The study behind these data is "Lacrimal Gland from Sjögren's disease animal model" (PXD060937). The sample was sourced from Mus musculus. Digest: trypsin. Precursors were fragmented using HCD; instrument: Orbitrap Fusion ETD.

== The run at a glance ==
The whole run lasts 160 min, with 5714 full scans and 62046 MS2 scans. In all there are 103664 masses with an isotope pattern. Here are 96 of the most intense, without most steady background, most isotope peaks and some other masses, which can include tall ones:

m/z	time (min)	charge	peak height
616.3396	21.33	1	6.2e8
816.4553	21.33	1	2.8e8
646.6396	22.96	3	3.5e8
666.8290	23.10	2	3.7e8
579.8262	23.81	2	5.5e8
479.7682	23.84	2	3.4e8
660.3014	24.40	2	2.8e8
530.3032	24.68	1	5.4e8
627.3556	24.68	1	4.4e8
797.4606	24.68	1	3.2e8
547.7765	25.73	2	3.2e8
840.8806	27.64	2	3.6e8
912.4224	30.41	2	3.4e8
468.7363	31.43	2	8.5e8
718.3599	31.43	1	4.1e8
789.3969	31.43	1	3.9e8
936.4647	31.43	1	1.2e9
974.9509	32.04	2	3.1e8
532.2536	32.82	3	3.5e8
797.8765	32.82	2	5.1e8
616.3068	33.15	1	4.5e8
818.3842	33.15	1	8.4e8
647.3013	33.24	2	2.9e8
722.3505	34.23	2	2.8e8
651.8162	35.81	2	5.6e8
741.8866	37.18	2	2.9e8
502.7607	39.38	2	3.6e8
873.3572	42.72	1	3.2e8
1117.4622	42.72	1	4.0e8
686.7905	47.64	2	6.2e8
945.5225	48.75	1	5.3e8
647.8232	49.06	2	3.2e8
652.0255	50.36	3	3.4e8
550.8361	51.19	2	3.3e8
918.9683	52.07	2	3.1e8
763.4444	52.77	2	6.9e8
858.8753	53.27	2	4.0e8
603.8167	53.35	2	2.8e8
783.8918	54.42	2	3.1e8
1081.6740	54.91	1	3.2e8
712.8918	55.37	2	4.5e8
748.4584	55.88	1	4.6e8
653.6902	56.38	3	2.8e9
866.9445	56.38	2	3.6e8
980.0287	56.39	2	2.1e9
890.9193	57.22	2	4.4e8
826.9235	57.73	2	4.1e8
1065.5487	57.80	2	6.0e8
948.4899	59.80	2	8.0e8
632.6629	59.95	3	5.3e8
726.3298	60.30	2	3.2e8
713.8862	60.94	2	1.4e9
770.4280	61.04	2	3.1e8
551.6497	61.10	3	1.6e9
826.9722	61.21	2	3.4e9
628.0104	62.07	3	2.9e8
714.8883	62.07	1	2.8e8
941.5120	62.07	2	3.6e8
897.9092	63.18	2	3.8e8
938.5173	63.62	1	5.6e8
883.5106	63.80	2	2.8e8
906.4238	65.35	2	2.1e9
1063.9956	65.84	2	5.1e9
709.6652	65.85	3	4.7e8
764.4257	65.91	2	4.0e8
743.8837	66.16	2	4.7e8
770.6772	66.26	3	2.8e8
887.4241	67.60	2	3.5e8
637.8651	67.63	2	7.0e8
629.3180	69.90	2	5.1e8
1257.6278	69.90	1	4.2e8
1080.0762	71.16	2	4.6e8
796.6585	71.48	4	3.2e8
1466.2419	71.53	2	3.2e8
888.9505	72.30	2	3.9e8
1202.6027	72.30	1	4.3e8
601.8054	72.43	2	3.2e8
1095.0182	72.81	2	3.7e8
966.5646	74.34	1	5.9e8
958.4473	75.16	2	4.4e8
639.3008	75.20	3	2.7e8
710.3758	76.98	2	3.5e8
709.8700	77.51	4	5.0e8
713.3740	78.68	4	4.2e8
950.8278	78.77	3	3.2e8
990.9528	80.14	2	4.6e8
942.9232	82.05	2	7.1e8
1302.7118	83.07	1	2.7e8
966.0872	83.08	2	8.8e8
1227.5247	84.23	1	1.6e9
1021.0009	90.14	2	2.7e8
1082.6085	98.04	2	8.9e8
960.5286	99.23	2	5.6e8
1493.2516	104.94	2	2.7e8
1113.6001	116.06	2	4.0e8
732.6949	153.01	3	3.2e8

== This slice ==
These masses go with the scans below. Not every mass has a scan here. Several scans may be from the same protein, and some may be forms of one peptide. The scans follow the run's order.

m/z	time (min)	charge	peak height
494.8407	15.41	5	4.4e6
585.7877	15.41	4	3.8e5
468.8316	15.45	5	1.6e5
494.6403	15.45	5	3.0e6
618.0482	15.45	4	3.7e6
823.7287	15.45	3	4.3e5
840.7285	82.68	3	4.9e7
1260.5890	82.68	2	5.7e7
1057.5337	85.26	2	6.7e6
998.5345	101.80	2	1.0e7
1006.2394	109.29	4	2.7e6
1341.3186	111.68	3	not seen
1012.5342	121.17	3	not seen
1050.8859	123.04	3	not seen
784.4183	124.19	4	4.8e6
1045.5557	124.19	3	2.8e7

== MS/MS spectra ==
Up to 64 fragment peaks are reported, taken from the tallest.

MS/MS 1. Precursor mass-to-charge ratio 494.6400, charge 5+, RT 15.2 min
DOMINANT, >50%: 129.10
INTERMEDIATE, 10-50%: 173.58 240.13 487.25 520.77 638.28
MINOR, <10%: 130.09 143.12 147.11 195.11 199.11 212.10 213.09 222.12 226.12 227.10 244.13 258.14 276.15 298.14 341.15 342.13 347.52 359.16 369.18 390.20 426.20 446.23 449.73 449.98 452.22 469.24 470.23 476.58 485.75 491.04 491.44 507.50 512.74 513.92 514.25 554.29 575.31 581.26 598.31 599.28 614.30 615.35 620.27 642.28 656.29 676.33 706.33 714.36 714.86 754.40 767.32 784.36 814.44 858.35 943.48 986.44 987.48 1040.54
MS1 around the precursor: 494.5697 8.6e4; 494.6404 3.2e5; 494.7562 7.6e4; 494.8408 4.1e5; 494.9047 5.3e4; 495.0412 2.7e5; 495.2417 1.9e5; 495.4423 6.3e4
Ion assignments:
  129.10 y1-H2O
  487.25 y4
  638.28 b6-H2O
  520.77 y9++
  470.23 y4-NH3
  227.10 internal PE
  615.35 y5
  814.44 y7
  258.14 y2-H2O
  347.52 y9+++
  426.20 b4-H2O
  341.15 internal PNE
  244.13 y4++
  147.11 y1
  1040.54 y9
  199.11 internal PE-CO
  342.13 internal PDE
  390.20 y3
  212.10 internal PN
  476.58 y13+++
  767.32 b7-H2O
  656.29 b6
  130.09 y1-NH3
  469.24 y4-H2O
  298.14 internal PEA
  213.09 internal PD
  491.04 precursor-H2O^5
  554.29 internal PEAQK
  598.31 y5-NH3
  276.15 y2
  943.48 y8
  714.86 y13++ M+1
  714.36 y13++
ID: EGEKPDEKESGDKPEAQKPNEK
How sure: probable
From: Hypoxia up-regulated protein 1 (Hyou1, Q9JKR6)

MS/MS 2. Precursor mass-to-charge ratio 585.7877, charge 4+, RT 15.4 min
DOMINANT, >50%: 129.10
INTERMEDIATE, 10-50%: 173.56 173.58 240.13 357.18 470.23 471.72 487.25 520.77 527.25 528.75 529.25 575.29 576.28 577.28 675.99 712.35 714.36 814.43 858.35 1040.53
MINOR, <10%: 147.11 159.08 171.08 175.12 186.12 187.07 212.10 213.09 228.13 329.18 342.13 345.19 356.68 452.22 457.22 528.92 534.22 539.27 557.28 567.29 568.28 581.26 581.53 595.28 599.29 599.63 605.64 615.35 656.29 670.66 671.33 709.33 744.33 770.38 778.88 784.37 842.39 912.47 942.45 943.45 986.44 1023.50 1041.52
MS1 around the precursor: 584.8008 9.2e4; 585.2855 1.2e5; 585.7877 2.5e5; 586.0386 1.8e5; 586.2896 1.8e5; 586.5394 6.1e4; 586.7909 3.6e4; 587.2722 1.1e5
Relative to scan 1, the neutral mass is about 129.04 Da lighter. Shared peaks include that scan's y1, y4, y5, y7, y9, y9++ and y13++. Moved by the same mass: that scan's b6 to 527.25 (b5 here).
Ion assignments:
  129.10 y1-H2O
  675.99 y18+++
  714.36 y13++
  487.25 y4
  529.25 b10++
  1040.53 y9
  527.25 b5
  814.43 y7
  520.77 y9++
  470.23 y4-NH3
  159.08 a2
  778.88 y14++
  187.07 b2
  147.11 y1
  656.29 b6
  581.53 precursor-NH3++++
  539.27 y19++++
  784.37 b7
  615.35 y5
  457.22 b8++
  1023.50 y9-NH3
ID: GEKPDEKESGDKPEAQKPNEK
How sure: confident
From: Hypoxia up-regulated protein 1 (Hyou1, Q9JKR6)

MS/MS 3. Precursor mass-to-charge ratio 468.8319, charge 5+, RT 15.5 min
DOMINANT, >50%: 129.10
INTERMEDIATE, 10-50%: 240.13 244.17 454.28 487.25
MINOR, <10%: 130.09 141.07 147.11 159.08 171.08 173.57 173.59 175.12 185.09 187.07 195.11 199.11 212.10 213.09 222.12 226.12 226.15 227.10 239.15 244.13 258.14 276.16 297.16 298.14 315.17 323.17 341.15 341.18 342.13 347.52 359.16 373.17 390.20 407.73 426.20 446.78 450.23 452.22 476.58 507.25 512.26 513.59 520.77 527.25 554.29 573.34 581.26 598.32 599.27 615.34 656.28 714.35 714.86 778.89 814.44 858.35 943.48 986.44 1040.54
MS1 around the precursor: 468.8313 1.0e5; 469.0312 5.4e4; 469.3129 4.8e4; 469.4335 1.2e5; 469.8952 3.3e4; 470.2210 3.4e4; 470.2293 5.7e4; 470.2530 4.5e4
Same neutral mass as scan 2, in a different charge state and at about the same time. Recurring here: that scan's y1, y4, y5, y7, y9, y9++, y13++ and y14++.
Ion assignments:
  129.10 y1-H2O
  487.25 y4
  527.25 b5
  520.77 y9++
  159.08 a2
  342.13 internal PDE
  258.14 y2-H2O
  130.09 y1-NH3
  615.34 y5
  1040.54 y9
  147.11 y1
  244.13 y4++
  298.14 b3-NH3
  276.16 y2
  814.44 y7
  341.15 internal PNE
  390.20 y3
  943.48 y8
  426.20 internal PEAQ
  373.17 y3-NH3
  598.32 y5-NH3
  476.58 y13+++
  714.86 y13++ M+1
  554.29 internal PEAQK
  599.27 internal PDEKE
  714.35 y13++
  407.73 y7++
  341.18 internal KPD
  347.52 y9+++
  187.07 b2
  297.16 b3-H2O
  512.26 y9-NH3++
  315.17 b3
  656.28 b6
  778.89 y14++
ID: GEKPDEKESGDKPEAQKPNEK
How sure: confident
From: Hypoxia up-regulated protein 1 (Hyou1, Q9JKR6)

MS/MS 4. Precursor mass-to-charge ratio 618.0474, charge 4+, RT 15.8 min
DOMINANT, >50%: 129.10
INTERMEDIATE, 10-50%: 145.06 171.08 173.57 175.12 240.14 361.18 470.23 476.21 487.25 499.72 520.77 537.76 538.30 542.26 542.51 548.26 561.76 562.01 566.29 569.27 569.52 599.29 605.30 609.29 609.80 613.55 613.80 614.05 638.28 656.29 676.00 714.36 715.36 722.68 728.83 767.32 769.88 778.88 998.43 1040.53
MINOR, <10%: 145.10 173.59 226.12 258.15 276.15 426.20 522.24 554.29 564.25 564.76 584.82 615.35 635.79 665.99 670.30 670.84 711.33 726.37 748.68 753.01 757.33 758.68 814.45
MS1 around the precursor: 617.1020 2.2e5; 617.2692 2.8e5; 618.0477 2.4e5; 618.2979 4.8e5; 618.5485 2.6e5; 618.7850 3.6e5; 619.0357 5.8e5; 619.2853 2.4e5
The same neutral mass as scan 1, at another charge. Shared peaks include that scan's b6, y2, y4, y5, y7, y9, y9++ and y13++.
Ion assignments:
  129.10 y1-H2O
  614.05 precursor-NH3++++ M+1
  613.80 precursor-NH3++++
  613.55 precursor-H2O++++
  487.25 y4
  778.88 y14++
  638.28 b6-H2O
  714.36 y13++
  1040.53 y9
  656.29 b6
  676.00 y18+++
  769.88 y14-H2O++
  605.30 y16+++
  767.32 b7-H2O
  470.23 y4-NH3
  520.77 y9++
  258.15 y2-H2O
  814.45 y7
  584.82 y10++
  426.20 b4-H2O
  615.35 y5
  276.15 y2
  726.37 y6-NH3
  670.84 y12++
ID: EGEKPDEKESGDKPEAQKPNEK
How sure: confident
From: Hypoxia up-regulated protein 1 (Hyou1, Q9JKR6)

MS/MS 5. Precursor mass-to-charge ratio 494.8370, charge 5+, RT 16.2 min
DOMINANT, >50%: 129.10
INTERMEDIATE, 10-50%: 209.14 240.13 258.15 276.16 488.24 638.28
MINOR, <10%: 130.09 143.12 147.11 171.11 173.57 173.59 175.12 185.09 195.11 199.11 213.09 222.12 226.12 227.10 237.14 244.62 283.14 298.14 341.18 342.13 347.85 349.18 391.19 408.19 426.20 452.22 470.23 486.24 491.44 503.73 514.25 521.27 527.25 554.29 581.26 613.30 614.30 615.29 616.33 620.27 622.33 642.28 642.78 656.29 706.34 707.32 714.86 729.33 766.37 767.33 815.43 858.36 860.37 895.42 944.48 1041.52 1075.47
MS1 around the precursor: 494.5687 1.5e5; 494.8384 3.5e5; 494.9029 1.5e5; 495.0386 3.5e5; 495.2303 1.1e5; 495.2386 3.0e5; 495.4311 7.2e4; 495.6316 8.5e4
Relative to scan 1, the neutral mass is about 0.99 Da heavier. The peaks in common include scan 1's b6, y1 and y2. Moved by the same mass, divided by the ion's charge: scan 1's y3 to 391.19, y4 to 488.24, y4++ to 244.62, y5 to 616.33, y7 to 815.43.
Ion assignments:
  129.10 y1-H2O
  488.24 y4
  638.28 b6-H2O
  258.15 y2-H2O
  276.16 y2
  342.13 internal PDE
  470.23 y4-H2O
  521.27 y9++
  147.11 y1
  767.33 b7-H2O
  391.19 y3
  426.20 b4-H2O
  491.44 precursor-NH3^5
  616.33 y5
  656.29 b6
  244.62 y4++
  130.09 y1-NH3
  815.43 y7
  714.86 y13++
  298.14 internal PEA
  706.34 y13-NH3++
  642.78 b12-H2O++ M+1
  944.48 y8
  895.42 b8-H2O
  1041.52 y9
  341.18 internal KPD
  347.85 y9+++
  642.28 b12-H2O++
ID: EGEKPDEKESGDKPEAQKPN(+0.98)EK
How sure: probable
From: Hypoxia up-regulated protein 1 (Hyou1, Q9JKR6)

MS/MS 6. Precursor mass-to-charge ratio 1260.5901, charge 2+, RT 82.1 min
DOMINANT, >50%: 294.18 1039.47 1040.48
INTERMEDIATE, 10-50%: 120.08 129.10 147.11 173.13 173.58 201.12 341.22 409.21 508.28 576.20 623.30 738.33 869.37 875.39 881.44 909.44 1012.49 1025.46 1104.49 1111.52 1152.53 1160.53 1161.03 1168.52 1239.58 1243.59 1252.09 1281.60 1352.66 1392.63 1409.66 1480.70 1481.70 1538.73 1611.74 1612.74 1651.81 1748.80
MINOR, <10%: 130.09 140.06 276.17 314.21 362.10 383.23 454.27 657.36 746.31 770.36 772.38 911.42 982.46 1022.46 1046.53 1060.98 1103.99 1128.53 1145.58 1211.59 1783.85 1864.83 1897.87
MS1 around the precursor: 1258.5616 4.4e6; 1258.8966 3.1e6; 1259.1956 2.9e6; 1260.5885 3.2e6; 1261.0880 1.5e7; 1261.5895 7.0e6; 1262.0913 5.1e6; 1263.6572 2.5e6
Ion assignments:
  294.18 y2
  1040.48 b10
  1039.47 y9
  409.21 y3
  909.44 b9
  1239.58 b12
  1481.70 b14
  201.12 b2
  1168.52 y10
  508.28 y4
  623.30 y5
  1111.52 b11
  869.37 y7
  738.33 y6
  1352.66 b13
  173.13 a2
  1281.60 y11
  1480.70 y13
  1252.09 precursor-NH3++
  147.11 y1
  1161.03 y21++ M+1
  129.10 y1-H2O
  1104.49 y20++ M+1
  1612.74 y14 M+1
  1651.81 b16
  1611.74 y14
  1160.53 y21++
  1012.49 a10
  1409.66 y12
  1748.80 y15
  120.08 immonium F
  1392.63 y12-NH3
  1538.73 b15
  276.17 y2-H2O
  314.21 b3
  657.36 b7
  1211.59 a12
  130.09 y1-NH3
  1103.99 y20++
  982.46 y8
  362.10 internal MDD
  772.38 b8
  383.23 b4-H2O
  1897.87 b18
  454.27 b5-H2O
ID: TVLSANADHMAQIEGLMDDVDFK
How sure: confident
From: Hypoxia up-regulated protein 1 (Hyou1, Q9JKR6)

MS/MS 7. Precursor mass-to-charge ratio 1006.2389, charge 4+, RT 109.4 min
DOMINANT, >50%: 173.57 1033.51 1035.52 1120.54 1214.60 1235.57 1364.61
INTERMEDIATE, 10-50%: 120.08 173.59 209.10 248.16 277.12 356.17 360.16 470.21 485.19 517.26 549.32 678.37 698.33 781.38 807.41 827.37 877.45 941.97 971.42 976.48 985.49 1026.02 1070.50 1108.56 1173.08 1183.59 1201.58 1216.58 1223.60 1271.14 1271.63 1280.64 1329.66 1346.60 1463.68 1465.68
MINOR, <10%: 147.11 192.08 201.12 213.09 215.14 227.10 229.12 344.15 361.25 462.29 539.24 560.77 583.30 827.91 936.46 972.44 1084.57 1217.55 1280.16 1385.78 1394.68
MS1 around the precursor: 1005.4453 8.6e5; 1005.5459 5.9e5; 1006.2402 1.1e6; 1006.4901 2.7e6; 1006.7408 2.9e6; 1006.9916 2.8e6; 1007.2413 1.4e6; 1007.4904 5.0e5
Ion assignments:
  1033.51 y9
  1214.60 b22-H2O++
  1235.57 y11
  1120.54 y10
  1364.61 y12
  1026.02 b19-H2O++
  209.10 b2
  1108.56 b20++
  1463.68 y13
  1223.60 b22++
  120.08 immonium F
  985.49 b18++
  1173.08 b21++
  941.97 b17++
  976.48 b18-H2O++
  1271.63 b23-NH3++
  517.26 y9++
  248.16 y2
  971.42 b9
  1346.60 y12-H2O
  678.37 y6
  877.45 b16++
  1070.50 b10
  807.41 y7
  698.33 b6
  549.32 y5
  356.17 b3
  827.37 b7
  277.12 internal FE
  485.19 internal PEEE
  470.21 b4
  1183.59 b11
  1271.14 b23-H2O++
  361.25 y3
  215.14 internal TL
  560.77 y10++
  936.46 y8
  1217.55 y11-H2O
  227.10 internal PE
  462.29 y4
  229.12 internal LD
  344.15 internal VED
  583.30 b5
  201.12 internal LS
  147.11 y1
  827.91 b15++
ID: AHFNLDESGVLSLDRVESVFETLVEDSPEEESTLTK
How sure: confident
From: Hypoxia up-regulated protein 1 (Hyou1, Q9JKR6)

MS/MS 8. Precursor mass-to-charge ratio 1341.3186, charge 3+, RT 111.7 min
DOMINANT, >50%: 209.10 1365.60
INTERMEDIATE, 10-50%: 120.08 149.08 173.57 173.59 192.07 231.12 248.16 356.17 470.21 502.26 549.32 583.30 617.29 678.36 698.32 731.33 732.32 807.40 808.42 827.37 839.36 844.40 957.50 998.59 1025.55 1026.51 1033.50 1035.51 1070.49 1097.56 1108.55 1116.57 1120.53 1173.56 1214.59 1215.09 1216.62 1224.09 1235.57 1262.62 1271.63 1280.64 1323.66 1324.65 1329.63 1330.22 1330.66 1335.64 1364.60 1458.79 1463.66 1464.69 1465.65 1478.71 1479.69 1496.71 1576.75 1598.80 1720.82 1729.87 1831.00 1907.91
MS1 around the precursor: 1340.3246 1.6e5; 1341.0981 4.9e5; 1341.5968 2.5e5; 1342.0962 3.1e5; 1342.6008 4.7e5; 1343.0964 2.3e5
The same neutral mass as scan 7, in a different charge state, but 2 min later. Recurring here: scan 7's y5, y6, y7, y9, y10, y11, y12 and y13.
Ion assignments:
  209.10 b2
  1365.60 y12 M+1
  356.17 b3
  1120.53 y10
  1033.50 y9
  1364.60 y12
  1215.09 b22-NH3++
  698.32 b6
  1235.57 y11
  1271.63 b23-NH3++
  583.30 b5
  470.21 b4
  1463.66 y13
  1108.55 b20++
  827.37 b7
  1026.51 b19-NH3++
  678.36 y6
  1214.59 b22-H2O++
  120.08 immonium F
  807.40 y7
  549.32 y5
  1070.49 b10
  1262.62 y22++
  1576.75 y14
  1335.64 precursor-NH3+++
  248.16 y2
ID: AHFNLDESGVLSLDRVESVFETLVEDSPEEESTLTK
How sure: confident
From: Hypoxia up-regulated protein 1 (Hyou1, Q9JKR6)

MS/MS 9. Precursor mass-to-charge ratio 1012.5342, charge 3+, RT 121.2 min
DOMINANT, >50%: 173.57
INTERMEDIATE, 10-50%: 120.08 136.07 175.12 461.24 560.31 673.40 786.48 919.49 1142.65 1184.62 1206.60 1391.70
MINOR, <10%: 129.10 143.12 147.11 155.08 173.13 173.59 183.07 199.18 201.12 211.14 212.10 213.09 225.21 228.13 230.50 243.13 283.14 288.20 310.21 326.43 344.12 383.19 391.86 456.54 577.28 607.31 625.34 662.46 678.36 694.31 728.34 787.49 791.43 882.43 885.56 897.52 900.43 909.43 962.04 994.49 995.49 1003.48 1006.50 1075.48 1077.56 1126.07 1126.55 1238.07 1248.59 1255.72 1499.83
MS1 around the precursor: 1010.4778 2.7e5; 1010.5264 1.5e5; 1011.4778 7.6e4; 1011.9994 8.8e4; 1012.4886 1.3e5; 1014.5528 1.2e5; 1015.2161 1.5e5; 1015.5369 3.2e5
Ion assignments:
  461.24 y5
  1142.65 y11
  786.48 y8
  919.49 b9
  673.40 y7
  560.31 y6
  1206.60 b12
  175.12 y1
  885.56 y9
  791.43 b8
  1077.56 b11
  678.36 b7
  607.31 b6
  1255.72 y12
  155.08 b2
ID: PGPVQQALQSAEMSLDQIEQVILVGGATR
How sure: confident
From: Hypoxia up-regulated protein 1 (Hyou1, Q9JKR6)

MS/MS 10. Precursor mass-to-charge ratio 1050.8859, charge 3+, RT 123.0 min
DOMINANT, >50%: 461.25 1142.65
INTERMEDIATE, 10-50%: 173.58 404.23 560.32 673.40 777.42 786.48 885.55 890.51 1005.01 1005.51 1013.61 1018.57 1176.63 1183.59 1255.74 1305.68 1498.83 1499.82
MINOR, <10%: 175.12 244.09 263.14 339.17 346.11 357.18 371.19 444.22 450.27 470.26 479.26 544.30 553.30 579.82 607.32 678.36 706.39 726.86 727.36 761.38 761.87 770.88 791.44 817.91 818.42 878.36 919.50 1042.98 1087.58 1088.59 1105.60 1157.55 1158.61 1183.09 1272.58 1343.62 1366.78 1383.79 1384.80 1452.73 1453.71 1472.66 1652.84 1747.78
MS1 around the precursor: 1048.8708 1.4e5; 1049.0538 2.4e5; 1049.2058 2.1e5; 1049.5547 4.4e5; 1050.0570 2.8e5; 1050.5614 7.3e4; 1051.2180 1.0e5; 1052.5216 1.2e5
Compared with scan 9, this peptide measures about 115.06 Da heavier. Recurring here: that scan's y1, y5, y6, y7, y8, y9, y11 and y12.
Ion assignments:
  461.25 y5
  1142.65 y11
  673.40 y7
  786.48 y8
  560.32 y6
  1018.57 b10
  890.51 b9
  1013.61 y10
  885.55 y9
  1176.63 b12
  777.42 b8
  1255.74 y12
  1499.82 y14 M+1
  1305.68 b13
  1498.83 y14
  404.23 y4
  1105.60 b11
  706.39 b7
  1384.80 y13 M+1
  357.18 internal LDQ
  1383.79 y13
  175.12 y1
  450.27 b5
  1088.59 b11-H2O M+1
  444.22 y5-NH3
  244.09 internal DQ
  1366.78 y13-NH3
  371.19 internal QIE
  1087.58 b11-H2O
  607.32 internal PGPVQQ
  1452.73 b14
  470.26 internal LDQI
  1652.84 b16
  479.26 internal PGPVQ
ID: VPGPVQQALQSAEM(+15.99)SLDQIEQVILVGGATR
How sure: confident
From: Hypoxia up-regulated protein 1 (Hyou1, Q9JKR6)

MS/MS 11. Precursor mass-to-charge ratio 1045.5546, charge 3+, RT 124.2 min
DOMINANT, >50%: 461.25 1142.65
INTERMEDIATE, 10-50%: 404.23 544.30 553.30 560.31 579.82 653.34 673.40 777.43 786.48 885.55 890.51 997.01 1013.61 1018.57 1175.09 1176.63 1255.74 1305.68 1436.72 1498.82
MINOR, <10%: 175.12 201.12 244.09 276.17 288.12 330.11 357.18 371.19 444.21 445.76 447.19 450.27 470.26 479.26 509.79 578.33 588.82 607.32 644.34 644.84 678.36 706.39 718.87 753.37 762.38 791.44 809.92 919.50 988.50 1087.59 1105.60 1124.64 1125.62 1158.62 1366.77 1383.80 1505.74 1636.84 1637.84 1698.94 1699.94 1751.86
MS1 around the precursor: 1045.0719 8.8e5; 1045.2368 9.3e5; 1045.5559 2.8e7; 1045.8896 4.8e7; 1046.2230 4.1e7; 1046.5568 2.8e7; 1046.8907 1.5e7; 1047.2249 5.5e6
Ion assignments:
  461.25 y5
  1142.65 y11
  786.48 y8
  673.40 y7
  560.31 y6
  1018.57 b10
  890.51 b9
  1013.61 y10
  1305.68 b13
  1176.63 b12
  885.55 y9
  1255.74 y12
  777.43 b8
  1498.82 y14
  404.23 y4
  1436.72 b14
  357.18 internal LDQ
  706.39 b7
  1105.60 b11
  1383.80 y13
  288.12 internal SAE
  175.12 y1
  244.09 internal DQ
  1087.59 b11-H2O
  276.17 y2
  1366.77 y13-NH3
  1505.74 b15-H2O
  371.19 internal QIE
  447.19 internal MSLD
  578.33 b6
  1125.62 y11-NH3
  1637.84 b16 M+1
  470.26 internal LDQI
  450.27 b5
  1158.62 b12-H2O
  1699.94 y16 M+1
  1636.84 b16
  1124.64 y11-H2O
  1751.86 b17
  201.12 internal SL
  1698.94 y16
ID: PVGPVQQALQSAEMSLDQIEQVILVGGATR
How sure: possible
Lower-ranked matches: VPGPVQQALQSAEMSLDQIEQVILVGGATR - unlikely

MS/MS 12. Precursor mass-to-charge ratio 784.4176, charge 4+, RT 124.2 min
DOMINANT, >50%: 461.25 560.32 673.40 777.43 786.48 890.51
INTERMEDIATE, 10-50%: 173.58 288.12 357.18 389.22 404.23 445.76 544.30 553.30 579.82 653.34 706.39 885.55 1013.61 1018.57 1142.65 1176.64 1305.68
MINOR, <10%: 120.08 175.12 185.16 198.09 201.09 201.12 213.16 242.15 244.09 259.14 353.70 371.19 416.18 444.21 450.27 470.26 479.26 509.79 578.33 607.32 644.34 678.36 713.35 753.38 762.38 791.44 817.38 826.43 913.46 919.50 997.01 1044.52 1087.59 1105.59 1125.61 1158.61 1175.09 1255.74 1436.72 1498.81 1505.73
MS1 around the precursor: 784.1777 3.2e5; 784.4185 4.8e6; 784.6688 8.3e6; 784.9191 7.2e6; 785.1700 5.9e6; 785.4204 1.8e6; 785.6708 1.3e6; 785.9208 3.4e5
Ion assignments:
  461.25 y5
  673.40 y7
  560.32 y6
  786.48 y8
  890.51 b9
  777.43 b8
  1018.57 b10
  1142.65 y11
  885.55 y9
  404.23 y4
  1013.61 y10
  706.39 b7
  1305.68 b13
  1176.64 b12
  288.12 internal SAE
  357.18 internal LDQ
  244.09 internal DQ
  1105.59 b11
  1087.59 b11-H2O
  444.21 internal SLDQ
  175.12 y1
  185.16 internal VI-CO
  578.33 b6
  1255.74 y12
  201.09 internal AE
  201.12 internal SL
  242.15 internal LQ
  259.14 y2-NH3
  450.27 b5
  470.26 internal LDQI
  1436.72 b14
  416.18 internal QSAE
  1505.73 b15-H2O
  371.19 internal QIE
  1498.81 y14
  213.16 internal VI
ID: PVGPVQQALQSAEMSLDQIEQVILVGGATR
How sure: possible
Lower-ranked matches: VPGPVQQALQSAEMSLDQIEQVILVGGATR - unlikely

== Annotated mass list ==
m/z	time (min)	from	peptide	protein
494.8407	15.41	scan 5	EGEKPDEKESGDKPEAQKPN(+0.98)EK	Hyou1
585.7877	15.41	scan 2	GEKPDEKESGDKPEAQKPNEK	Hyou1
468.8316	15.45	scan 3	GEKPDEKESGDKPEAQKPNEK	Hyou1
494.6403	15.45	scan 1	EGEKPDEKESGDKPEAQKPNEK	Hyou1
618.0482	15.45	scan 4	EGEKPDEKESGDKPEAQKPNEK	Hyou1
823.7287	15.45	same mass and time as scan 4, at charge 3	EGEKPDEKESGDKPEAQKPNEK	Hyou1
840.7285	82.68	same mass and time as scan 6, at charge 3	TVLSANADHMAQIEGLMDDVDFK	Hyou1
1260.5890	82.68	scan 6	TVLSANADHMAQIEGLMDDVDFK	Hyou1
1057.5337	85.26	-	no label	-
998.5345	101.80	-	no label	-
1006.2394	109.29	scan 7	AHFNLDESGVLSLDRVESVFETLVEDSPEEESTLTK	Hyou1
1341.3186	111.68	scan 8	AHFNLDESGVLSLDRVESVFETLVEDSPEEESTLTK	Hyou1
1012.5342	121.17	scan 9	PGPVQQALQSAEMSLDQIEQVILVGGATR	Hyou1
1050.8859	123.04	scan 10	VPGPVQQALQSAEM(+15.99)SLDQIEQVILVGGATR	Hyou1
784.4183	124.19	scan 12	PVGPVQQALQSAEMSLDQIEQVILVGGATR (only a guess)	-
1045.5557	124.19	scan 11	PVGPVQQALQSAEMSLDQIEQVILVGGATR (uncertain)	-

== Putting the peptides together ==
- Scans 1, 2, 3, 4, 5, 6, 7, 8, 9 and 10: 6 peptides of Hypoxia up-regulated protein 1 (Hyou1, Q9JKR6). These scans cover residues 318-340, 359-388, 541-576 and 648-669 of its 999 residues.